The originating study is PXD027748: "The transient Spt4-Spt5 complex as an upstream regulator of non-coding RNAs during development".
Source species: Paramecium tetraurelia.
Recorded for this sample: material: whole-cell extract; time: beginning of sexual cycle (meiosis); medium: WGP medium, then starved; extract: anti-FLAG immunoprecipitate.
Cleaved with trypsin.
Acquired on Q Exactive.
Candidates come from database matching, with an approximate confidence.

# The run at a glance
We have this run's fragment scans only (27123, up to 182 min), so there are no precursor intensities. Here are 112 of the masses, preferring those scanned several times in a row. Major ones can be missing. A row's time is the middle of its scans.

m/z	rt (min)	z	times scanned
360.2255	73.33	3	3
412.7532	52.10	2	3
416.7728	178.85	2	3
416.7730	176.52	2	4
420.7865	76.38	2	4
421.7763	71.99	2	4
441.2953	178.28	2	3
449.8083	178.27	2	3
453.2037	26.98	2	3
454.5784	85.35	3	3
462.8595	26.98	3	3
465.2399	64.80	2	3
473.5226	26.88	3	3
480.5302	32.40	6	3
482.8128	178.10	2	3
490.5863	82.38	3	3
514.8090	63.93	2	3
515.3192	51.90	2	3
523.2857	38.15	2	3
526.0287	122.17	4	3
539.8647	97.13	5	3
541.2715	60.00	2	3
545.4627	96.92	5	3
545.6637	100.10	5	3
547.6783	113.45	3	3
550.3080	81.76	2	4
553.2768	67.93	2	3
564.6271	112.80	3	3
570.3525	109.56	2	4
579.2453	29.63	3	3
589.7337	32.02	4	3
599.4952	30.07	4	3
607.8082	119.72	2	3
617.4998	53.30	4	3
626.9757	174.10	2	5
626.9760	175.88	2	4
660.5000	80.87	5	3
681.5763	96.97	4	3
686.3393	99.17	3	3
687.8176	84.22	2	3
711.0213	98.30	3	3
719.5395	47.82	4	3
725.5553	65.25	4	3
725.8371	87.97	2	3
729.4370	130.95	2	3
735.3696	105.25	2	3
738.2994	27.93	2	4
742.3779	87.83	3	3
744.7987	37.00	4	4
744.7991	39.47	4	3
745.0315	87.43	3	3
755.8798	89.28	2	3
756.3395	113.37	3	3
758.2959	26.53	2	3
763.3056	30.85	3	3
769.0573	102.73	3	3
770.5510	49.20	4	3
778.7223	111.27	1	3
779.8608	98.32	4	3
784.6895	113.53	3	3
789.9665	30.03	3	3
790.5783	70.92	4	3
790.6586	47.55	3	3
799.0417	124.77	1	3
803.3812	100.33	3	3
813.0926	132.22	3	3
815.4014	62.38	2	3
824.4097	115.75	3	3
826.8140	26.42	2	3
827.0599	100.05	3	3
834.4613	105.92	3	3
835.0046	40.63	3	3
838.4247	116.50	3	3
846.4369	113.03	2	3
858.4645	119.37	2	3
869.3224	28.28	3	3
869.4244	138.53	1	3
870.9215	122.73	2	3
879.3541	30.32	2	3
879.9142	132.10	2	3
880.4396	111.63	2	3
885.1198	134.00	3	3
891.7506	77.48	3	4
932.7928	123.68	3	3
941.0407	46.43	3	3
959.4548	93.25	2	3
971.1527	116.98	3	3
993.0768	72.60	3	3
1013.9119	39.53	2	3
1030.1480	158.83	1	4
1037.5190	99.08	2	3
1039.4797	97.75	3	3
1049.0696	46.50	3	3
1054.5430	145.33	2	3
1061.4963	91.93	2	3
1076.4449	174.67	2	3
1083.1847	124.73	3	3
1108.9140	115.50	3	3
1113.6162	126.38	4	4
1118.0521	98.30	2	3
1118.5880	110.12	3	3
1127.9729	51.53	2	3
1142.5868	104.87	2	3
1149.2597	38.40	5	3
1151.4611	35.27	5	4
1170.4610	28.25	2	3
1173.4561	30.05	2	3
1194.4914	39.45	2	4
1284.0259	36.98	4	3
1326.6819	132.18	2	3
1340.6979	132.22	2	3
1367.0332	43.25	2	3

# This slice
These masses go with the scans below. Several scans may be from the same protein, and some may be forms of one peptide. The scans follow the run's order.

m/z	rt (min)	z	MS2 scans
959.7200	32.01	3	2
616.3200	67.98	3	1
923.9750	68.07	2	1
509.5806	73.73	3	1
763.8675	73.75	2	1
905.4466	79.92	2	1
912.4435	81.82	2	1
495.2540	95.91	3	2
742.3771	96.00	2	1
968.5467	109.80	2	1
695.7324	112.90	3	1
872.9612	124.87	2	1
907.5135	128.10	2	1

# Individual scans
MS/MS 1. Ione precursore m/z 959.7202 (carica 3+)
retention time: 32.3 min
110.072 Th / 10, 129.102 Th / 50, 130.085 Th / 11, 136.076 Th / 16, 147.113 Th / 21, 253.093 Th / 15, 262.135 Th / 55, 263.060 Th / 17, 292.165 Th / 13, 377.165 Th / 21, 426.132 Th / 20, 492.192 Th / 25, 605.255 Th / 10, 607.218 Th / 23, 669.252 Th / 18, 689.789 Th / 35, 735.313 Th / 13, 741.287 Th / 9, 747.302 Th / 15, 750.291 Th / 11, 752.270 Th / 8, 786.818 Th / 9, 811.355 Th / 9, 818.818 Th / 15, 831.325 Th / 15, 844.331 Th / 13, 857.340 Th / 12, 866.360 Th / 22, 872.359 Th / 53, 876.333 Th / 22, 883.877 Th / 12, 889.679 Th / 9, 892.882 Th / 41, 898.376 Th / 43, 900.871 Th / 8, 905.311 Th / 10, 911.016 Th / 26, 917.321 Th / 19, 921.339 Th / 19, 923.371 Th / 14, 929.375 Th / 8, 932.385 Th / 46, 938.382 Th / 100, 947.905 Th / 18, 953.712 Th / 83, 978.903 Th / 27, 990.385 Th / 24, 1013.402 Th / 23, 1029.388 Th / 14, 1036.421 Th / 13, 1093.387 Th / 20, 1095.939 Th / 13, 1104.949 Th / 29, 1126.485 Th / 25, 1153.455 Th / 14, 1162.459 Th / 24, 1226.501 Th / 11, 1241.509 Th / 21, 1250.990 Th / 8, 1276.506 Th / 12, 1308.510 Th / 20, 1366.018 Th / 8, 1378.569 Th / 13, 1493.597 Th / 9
Leading candidate: unknown

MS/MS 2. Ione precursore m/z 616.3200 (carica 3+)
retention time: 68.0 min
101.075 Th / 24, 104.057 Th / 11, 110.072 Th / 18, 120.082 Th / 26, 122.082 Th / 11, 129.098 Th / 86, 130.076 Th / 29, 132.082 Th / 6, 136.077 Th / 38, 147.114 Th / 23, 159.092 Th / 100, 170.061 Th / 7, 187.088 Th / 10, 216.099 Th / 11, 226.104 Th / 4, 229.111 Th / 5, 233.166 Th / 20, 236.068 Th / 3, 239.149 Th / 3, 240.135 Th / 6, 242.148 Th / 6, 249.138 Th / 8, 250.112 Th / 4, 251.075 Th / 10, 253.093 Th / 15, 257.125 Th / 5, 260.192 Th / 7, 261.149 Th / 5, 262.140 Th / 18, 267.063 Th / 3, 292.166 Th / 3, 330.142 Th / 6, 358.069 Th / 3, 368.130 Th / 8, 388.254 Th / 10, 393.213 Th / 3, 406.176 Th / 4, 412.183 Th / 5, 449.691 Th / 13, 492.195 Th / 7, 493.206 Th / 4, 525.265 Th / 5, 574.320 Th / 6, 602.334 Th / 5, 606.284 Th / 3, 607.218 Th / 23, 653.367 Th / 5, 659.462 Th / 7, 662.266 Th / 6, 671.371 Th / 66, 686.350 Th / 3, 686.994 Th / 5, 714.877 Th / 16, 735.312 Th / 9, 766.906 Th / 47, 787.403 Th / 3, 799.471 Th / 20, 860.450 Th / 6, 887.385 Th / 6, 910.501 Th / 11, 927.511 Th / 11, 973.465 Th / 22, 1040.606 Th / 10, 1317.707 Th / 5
Leading candidate: GAWSQNYLQKPGEGALK
Chance of being right: 0.99
Identified fragments:
ion	m/z
immonium Y	136.077
y1	147.114
immonium W	159.092
internal SQ	216.099
internal LQ	242.148
y2	260.192
internal SQN	330.142
y4	388.254
internal PGEGA	412.183
internal SQNY	493.206
internal PGEGAL	525.265
y6	574.320
y11(2+)	602.334
y7-H2O	653.367
y7	671.371
y13-NH3(2+)	714.877
y14(2+)	766.906
y8	799.471
y9-NH3	910.501
y9	927.511
y10	1040.606
y12	1317.707

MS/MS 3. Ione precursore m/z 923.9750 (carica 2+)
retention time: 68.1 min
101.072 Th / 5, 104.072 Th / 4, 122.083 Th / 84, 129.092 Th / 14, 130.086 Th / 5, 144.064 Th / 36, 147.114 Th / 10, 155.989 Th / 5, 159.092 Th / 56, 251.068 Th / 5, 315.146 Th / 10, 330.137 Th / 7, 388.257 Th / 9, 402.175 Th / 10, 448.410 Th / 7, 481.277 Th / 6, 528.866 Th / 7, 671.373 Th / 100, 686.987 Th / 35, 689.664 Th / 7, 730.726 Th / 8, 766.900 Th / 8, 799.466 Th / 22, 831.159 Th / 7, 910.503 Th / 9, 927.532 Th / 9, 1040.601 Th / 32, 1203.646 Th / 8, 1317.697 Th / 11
The same neutral mass as scan 2, at another charge and at about the same time. Shared peaks include scan 2's y1, y4, y7, y8, y9, y10, y12 and y14(2+).
Leading candidate: GAWSQNYLQKPGEGALK
Chance of being right: 0.99
Identified fragments:
ion	m/z
a2	101.072
y1-NH3	130.086
y1	147.114
immonium W	159.092
b3	315.146
y4	388.257
b4	402.175
y7	671.373
y14(2+)	766.900
y8	799.466
y9-NH3	910.503
y9	927.532
y10	1040.601
y12	1317.697

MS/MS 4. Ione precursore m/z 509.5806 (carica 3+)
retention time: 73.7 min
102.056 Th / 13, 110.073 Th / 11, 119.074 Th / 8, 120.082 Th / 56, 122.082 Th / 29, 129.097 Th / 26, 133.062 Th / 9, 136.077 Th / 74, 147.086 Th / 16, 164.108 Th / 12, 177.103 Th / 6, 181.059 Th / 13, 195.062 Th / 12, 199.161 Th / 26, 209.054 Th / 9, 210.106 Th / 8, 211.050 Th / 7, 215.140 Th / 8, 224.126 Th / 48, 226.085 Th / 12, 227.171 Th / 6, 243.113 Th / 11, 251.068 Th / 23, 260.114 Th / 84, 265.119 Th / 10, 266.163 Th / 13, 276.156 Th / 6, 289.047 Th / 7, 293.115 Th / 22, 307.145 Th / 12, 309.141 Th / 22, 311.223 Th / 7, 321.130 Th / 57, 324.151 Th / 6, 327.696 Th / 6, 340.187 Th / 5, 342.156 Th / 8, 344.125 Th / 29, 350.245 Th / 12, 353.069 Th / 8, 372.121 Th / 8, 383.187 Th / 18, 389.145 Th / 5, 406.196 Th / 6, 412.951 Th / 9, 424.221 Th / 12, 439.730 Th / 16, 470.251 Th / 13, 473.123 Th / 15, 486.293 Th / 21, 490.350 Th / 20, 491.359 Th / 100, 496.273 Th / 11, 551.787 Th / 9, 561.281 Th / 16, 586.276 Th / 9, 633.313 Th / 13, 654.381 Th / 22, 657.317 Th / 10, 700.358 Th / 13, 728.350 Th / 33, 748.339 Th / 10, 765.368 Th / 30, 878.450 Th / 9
Leading candidate: ENYELIGFHKYN
Chance of being right: 0.99
Identified fragments:
ion	m/z
a1	102.056
immonium H	110.073
immonium F	120.082
y1	133.062
immonium Y	136.077
b2-H2O	226.085
internal GFH	342.156
y6(2+)	383.187
b3-H2O	389.145
internal YEL	406.196
y3	424.221
y7(2+)	439.730
internal GFHK	470.251
y8(2+)	496.273
y9-H2O(2+)	551.787
y4	561.281
y10-H2O(2+)	633.313
y6-NH3	748.339
y6	765.368
y7	878.450

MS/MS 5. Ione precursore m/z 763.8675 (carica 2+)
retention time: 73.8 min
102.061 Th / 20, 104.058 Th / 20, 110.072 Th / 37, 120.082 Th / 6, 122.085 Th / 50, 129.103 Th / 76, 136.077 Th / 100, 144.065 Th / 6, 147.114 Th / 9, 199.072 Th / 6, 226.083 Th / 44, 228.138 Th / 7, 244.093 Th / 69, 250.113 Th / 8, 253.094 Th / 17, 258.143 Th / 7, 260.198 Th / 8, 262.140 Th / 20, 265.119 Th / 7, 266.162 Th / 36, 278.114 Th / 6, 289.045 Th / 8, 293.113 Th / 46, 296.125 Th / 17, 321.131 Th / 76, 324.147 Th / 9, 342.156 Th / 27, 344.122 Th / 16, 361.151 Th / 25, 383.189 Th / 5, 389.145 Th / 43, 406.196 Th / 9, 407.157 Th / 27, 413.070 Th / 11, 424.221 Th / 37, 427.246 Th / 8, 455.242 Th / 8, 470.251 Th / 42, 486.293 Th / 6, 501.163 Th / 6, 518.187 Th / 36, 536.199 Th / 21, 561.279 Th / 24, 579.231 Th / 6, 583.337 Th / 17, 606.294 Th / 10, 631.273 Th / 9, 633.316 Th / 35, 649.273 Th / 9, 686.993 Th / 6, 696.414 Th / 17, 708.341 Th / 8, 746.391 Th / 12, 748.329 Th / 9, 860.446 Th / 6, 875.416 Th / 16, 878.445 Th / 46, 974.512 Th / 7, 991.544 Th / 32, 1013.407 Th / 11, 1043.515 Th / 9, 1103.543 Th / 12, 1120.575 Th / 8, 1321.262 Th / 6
Same neutral mass as scan 4, at another charge and at about the same time. Recurring here: scan 4's y3, y4, y6(2+) and y7.
Leading candidate: ENYELIGFHKYN
Chance of being right: 0.99
Identified fragments:
ion	m/z
immonium H	110.072
immonium F	120.082
immonium Y	136.077
b2-H2O	226.083
b2	244.093
internal YE-CO	265.119
internal HK	266.162
y2-H2O	278.114
internal YE	293.113
y2	296.125
internal GFH	342.156
y6(2+)	383.189
b3-H2O	389.145
internal YEL	406.196
b3	407.157
y3	424.221
internal IGFH	455.242
internal GFHK	470.251
b4-H2O	518.187
b4	536.199
y4	561.279
b5-H2O	631.273
y10-H2O(2+)	633.316
b5	649.273
y5	708.341
y6-NH3	748.329
y7	878.445
y8-NH3	974.512
y8	991.544
y9-NH3	1103.543
y9	1120.575

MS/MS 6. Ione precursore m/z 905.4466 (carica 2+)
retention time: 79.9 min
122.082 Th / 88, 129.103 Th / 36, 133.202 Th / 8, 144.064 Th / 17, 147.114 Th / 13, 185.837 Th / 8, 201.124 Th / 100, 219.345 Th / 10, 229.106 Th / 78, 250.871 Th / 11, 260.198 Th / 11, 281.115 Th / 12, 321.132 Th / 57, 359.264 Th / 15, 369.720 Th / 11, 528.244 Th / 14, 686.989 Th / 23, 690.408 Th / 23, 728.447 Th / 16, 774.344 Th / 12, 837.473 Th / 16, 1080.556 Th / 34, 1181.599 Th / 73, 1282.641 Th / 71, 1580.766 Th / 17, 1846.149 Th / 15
Leading candidate: DIGGNATTDQFTTEVIK
Chance of being right: 0.99
Identified fragments:
ion	m/z
y1-H2O	129.103
y1	147.114
a2	201.124
y2	260.198
y3	359.264
b6	528.244
y6	690.408
y7	837.473
y9	1080.556
y10	1181.599
y11	1282.641

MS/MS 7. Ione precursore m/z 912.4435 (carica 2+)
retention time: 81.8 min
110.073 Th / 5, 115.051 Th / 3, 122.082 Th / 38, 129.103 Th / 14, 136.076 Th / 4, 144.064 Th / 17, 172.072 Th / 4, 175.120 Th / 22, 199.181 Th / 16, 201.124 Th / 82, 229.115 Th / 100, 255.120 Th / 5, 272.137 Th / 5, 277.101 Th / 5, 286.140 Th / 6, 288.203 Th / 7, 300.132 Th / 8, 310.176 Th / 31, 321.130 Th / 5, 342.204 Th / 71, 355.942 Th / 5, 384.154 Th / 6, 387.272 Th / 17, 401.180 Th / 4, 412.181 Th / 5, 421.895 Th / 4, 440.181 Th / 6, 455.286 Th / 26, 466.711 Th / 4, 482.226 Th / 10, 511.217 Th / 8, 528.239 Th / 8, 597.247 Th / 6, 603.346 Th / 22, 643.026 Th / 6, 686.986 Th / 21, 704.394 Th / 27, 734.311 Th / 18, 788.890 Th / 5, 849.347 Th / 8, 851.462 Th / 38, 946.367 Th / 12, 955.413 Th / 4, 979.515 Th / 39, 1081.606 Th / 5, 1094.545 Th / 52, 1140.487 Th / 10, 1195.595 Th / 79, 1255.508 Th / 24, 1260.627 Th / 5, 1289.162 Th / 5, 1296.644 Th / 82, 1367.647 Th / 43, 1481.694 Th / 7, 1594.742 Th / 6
Leading candidate: DIGGNATTDQFTSEVIR
Chance of being right: 0.99
Identified fragments:
ion	m/z
internal GG	115.051
internal GN	172.072
y1	175.120
a2	201.124
b3	286.140
y2	288.203
internal GGNA	300.132
internal EVI	342.204
y3	387.272
b5-NH3	440.181
b6-NH3	511.217
b6	528.239
y5	603.346
y6	704.394
y7	851.462
b10-H2O	955.413
y8	979.515
y9	1094.545
y10	1195.595
y11	1296.644

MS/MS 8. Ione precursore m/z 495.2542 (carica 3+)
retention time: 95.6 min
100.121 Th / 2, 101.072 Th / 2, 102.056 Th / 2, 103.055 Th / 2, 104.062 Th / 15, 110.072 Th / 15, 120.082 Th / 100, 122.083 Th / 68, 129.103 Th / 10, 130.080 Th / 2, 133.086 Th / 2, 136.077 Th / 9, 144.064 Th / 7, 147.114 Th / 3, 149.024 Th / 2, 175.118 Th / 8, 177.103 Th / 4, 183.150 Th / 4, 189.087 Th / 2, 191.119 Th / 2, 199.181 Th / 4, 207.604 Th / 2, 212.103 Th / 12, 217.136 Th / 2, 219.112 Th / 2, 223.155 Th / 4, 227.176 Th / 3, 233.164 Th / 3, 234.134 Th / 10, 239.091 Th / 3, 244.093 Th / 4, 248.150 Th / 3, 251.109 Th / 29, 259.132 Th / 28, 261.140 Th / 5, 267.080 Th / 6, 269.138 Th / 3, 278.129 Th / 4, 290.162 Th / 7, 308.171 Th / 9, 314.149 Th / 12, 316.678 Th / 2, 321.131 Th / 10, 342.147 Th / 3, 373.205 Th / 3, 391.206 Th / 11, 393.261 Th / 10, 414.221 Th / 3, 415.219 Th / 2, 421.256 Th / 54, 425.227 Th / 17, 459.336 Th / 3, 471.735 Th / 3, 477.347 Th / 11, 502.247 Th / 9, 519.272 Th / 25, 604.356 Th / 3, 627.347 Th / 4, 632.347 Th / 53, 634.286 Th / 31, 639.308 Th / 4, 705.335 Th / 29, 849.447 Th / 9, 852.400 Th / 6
Leading candidate: HLGLPNFADQICR
Chance of being right: 0.99
Identified fragments:
ion	m/z
immonium Q	101.072
immonium H	110.072
immonium F	120.082
y1	175.118
internal FA-CO	191.119
internal PN	212.103
internal FA	219.112
a2	223.155
internal DQ	244.093
y2	278.129
b3-H2O	290.162
b3	308.171
b6(2+)	316.678
y3	391.206
a4	393.261
b4	421.256
y4-NH3	502.247
y4	519.272
a6	604.356
b6	632.347
y5	634.286
y6	705.335
y7	852.400

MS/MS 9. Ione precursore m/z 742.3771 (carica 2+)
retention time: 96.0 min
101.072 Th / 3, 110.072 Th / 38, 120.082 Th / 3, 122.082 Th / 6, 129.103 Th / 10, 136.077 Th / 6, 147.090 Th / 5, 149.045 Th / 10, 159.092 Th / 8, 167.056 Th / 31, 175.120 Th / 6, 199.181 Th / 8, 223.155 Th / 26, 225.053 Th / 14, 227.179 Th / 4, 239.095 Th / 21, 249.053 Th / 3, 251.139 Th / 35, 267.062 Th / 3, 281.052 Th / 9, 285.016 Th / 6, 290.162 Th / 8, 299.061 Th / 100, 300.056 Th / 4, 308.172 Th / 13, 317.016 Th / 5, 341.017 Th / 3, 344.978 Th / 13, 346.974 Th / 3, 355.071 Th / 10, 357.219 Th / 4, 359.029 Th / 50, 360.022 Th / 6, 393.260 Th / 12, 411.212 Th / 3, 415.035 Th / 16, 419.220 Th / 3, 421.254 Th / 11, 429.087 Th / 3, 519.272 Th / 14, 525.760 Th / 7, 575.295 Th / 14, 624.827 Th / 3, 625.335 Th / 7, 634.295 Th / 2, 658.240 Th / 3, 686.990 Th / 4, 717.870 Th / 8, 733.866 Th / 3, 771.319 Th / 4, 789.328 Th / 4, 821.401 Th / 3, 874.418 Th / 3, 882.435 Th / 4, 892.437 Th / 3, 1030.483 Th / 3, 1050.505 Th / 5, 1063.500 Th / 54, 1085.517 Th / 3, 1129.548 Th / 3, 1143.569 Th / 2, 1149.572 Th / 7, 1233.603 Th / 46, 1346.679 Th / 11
The same neutral mass as scan 8, in a different charge state and at about the same time. The peaks in common include that scan's b3, b4, y1, y4 and y5.
Leading candidate: HLGLPNFADQICR
Chance of being right: 0.99
Identified fragments:
ion	m/z
immonium Q	101.072
immonium H	110.072
immonium F	120.082
y1	175.120
a2	223.155
b3-H2O	290.162
b3	308.172
a4	393.260
b4	421.254
y4	519.272
y5	634.295
precursor-NH3(2+)	733.866
y9	1063.500
y11	1233.603
y12	1346.679

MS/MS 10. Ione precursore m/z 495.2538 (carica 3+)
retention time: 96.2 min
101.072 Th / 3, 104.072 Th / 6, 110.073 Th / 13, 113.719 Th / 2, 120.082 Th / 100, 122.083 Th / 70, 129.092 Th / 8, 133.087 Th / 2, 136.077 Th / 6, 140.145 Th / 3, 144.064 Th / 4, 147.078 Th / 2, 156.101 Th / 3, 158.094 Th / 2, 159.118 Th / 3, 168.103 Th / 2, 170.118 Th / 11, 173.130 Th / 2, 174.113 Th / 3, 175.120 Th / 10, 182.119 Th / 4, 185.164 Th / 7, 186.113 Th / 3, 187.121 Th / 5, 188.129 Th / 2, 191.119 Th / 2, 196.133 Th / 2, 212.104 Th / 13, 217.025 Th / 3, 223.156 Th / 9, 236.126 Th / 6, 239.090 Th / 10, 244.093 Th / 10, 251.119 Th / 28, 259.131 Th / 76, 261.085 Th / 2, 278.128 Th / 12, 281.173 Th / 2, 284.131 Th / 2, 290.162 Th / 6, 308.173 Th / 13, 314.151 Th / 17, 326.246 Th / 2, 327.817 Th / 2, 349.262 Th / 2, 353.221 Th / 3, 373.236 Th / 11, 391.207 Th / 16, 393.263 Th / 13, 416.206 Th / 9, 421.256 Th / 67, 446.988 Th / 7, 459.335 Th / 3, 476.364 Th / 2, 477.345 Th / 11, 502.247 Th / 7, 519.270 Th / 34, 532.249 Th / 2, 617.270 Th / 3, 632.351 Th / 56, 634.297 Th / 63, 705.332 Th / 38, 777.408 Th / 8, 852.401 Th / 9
The same neutral mass as scan 9, at another charge and at about the same time. Recurring here: that scan's b3, b4, y1, y4 and y5.
Leading candidate: HLGLPNFADQICR
Chance of being right: 0.99
Identified fragments:
ion	m/z
immonium Q	101.072
immonium H	110.073
immonium F	120.082
y1-NH3	158.094
y1	175.120
internal PN	212.104
a2	223.156
internal DQ	244.093
y2	278.128
b3-H2O	290.162
b3	308.173
y3	391.207
a4	393.263
b4	421.256
y4-NH3	502.247
y4	519.270
y9(2+)	532.249
y5-NH3	617.270
b6	632.351
y5	634.297
y6	705.332
y7	852.401

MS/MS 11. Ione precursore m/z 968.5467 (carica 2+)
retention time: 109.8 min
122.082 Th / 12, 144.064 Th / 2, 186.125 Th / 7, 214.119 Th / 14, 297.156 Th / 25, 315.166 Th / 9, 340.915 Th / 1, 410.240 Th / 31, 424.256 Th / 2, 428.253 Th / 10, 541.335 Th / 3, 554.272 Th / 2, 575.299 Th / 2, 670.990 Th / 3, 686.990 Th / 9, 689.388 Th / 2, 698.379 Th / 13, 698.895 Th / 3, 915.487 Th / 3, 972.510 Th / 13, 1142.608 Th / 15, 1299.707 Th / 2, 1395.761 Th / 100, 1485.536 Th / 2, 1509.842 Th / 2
Leading candidate: NVTLIPGVGIGPEITNSVR
Chance of being right: 0.90
Identified fragments:
ion	m/z
a2	186.125
b2	214.119
b3-H2O	297.156
b3	315.166
b4-H2O	410.240
internal PGVGI	424.256
b4	428.253
b5	541.335
y6	689.388
y14(2+)	698.379
y8	915.487
y9	972.510
y11	1142.608
y14	1395.761

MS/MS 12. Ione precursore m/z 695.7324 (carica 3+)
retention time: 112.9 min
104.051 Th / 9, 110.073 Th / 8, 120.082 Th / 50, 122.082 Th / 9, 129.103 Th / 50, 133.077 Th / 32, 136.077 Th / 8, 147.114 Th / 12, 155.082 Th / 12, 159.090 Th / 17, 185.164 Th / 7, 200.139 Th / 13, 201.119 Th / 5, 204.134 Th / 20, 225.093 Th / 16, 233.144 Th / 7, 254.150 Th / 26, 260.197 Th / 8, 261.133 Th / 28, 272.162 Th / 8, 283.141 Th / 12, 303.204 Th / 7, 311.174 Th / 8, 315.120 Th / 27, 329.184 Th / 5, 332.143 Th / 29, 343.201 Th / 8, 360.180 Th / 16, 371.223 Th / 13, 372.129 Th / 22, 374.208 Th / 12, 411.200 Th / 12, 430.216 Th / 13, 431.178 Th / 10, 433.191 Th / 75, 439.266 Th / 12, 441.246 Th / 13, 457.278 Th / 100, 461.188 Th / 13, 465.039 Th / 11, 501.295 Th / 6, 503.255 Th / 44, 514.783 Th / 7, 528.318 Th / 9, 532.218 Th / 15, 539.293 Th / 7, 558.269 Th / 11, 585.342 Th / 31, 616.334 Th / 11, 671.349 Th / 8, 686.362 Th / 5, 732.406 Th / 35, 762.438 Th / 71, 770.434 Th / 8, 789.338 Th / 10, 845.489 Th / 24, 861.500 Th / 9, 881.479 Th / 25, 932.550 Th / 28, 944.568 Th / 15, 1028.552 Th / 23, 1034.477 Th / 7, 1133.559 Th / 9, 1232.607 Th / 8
Leading candidate: ASIAKPGQQFLVLFGAPGVGK
Chance of being right: 0.99
Identified fragments:
ion	m/z
immonium F	120.082
y1-H2O	129.103
y1	147.114
y2	204.134
b3-H2O	254.150
b3	272.162
internal PGQ	283.141
y3	303.204
internal PGVG	311.174
b4	343.201
internal PGQQ	411.200
b9(2+)	441.246
y5	457.278
b10(2+)	514.783
y6	528.318
internal PGQQF	558.269
y7	585.342
internal PGQQFL	671.349
y8	732.406
b15-H2O(2+)	770.434
y9	845.489
b9	881.479
y10	944.568
b10	1028.552

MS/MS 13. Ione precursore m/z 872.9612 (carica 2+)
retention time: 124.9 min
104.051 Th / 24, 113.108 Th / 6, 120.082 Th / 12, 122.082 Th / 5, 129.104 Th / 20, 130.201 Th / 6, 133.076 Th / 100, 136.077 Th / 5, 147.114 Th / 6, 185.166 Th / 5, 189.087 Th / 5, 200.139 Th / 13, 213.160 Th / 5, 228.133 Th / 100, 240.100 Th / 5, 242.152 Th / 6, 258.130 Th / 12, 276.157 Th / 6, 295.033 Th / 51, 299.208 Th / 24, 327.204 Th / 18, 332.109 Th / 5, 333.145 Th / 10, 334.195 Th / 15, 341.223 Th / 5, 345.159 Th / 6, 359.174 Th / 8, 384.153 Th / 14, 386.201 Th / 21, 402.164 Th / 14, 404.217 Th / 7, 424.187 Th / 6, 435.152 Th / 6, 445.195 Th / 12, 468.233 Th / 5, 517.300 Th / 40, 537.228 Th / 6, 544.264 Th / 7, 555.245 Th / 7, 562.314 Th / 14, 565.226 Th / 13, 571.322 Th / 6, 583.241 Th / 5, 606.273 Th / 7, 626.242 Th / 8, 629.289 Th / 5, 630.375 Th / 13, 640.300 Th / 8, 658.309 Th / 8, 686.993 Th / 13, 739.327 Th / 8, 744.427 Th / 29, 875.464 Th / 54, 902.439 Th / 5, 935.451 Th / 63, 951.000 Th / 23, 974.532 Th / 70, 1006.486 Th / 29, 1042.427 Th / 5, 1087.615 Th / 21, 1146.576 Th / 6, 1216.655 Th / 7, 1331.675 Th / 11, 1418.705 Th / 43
Leading candidate: GGLVSDEIVMNILQEK
Chance of being right: 0.99
Identified fragments:
ion	m/z
immonium M	104.051
y1	147.114
internal LV-CO	185.166
a3	200.139
internal LV	213.160
b3	228.133
internal LQ	242.152
y2	276.157
a4	299.208
b4	327.204
internal SDE	332.109
internal VMN	345.159
internal MNI	359.174
y3-H2O	386.201
y3	404.217
internal SDEI	445.195
y4	517.300
y5	630.375
b7-H2O	640.300
b7	658.309
y6	744.427
y7	875.464
y8	974.532
y9	1087.615
y10	1216.655
y11	1331.675
y12	1418.705

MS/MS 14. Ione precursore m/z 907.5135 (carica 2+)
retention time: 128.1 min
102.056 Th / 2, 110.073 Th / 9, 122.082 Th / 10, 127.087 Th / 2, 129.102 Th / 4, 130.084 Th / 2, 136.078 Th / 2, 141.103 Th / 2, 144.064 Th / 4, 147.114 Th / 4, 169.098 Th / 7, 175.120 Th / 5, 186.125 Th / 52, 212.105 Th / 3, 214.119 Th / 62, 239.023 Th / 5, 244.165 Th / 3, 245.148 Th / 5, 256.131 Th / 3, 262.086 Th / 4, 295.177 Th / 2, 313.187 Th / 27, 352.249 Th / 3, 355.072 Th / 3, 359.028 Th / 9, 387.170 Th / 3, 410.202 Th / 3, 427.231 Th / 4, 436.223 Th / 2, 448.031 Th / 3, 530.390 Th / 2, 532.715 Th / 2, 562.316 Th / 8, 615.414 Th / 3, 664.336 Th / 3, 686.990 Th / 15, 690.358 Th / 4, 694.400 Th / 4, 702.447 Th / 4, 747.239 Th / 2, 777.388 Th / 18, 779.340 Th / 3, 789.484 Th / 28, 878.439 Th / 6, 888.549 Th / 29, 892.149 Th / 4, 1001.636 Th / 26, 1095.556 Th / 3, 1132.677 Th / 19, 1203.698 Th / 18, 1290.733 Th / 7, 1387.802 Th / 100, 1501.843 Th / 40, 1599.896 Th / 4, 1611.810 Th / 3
Leading candidate: NVVNPSAMLVSSTLLLR
Chance of being right: 0.99
Identified fragments:
ion	m/z
y1	175.120
a2	186.125
internal NP	212.105
b2	214.119
internal PSA	256.131
b3-H2O	295.177
b3	313.187
internal PSAM	387.170
b4-NH3	410.202
b4	427.231
y5	615.414
b7-H2O	664.336
y13(2+)	694.400
y6	702.447
y7	789.484
y8	888.549
y9	1001.636
b11-NH3	1095.556
y10	1132.677
y11	1203.698
y12	1290.733
y13	1387.802
y14	1501.843

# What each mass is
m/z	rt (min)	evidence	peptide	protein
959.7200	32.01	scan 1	unassigned	-
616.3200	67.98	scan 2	GAWSQNYLQKPGEGALK	Isopropylmalate dehydrogenase-like domain-containing protein (A0D476)
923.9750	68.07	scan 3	GAWSQNYLQKPGEGALK	Isopropylmalate dehydrogenase-like domain-containing protein (A0D476)
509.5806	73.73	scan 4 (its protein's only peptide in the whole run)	ENYELIGFHKYN	40S ribosomal protein S29, putative (Q6BFZ7) (rests on one peptide)
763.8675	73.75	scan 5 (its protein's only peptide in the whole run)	ENYELIGFHKYN	40S ribosomal protein S29, putative (Q6BFZ7) (rests on one peptide)
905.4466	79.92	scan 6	DIGGNATTDQFTTEVIK	Isopropylmalate dehydrogenase-like domain-containing protein (A0D476)
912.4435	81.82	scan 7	DIGGNATTDQFTSEVIR	a variant or close relative of Isopropylmalate dehydrogenase-like domain-containing protein (A0D476)
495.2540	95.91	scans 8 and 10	HLGLPNFADQICR	Isopropylmalate dehydrogenase-like domain-containing protein (A0D476)
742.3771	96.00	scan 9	HLGLPNFADQICR	Isopropylmalate dehydrogenase-like domain-containing protein (A0D476)
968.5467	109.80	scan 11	NVTLIPGVGIGPEITNSVR	Isopropylmalate dehydrogenase-like domain-containing protein (A0D476)
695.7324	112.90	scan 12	ASIAKPGQQFLVLFGAPGVGK	Adenylate kinase active site lid domain-containing protein (A0BYK2)
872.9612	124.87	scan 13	GGLVSDEIVMNILQEK	Adenylate kinase active site lid domain-containing protein (A0BYK2)
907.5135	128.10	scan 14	NVVNPSAMLVSSTLLLR	Isopropylmalate dehydrogenase-like domain-containing protein (A0D476)

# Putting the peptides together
- Scans 2, 3, 6, 7, 8, 9, 10, 11 and 14: 6 peptides of Isopropylmalate dehydrogenase-like domain-containing protein (GSPATT00013309001, A0D476) or of its close relatives.
- Scans 12 and 13: 2 peptides of Adenylate kinase active site lid domain-containing protein (GSPATT00033472001, A0BYK2). These scans cover residues 104-124 and 173-188 of its 339 residues.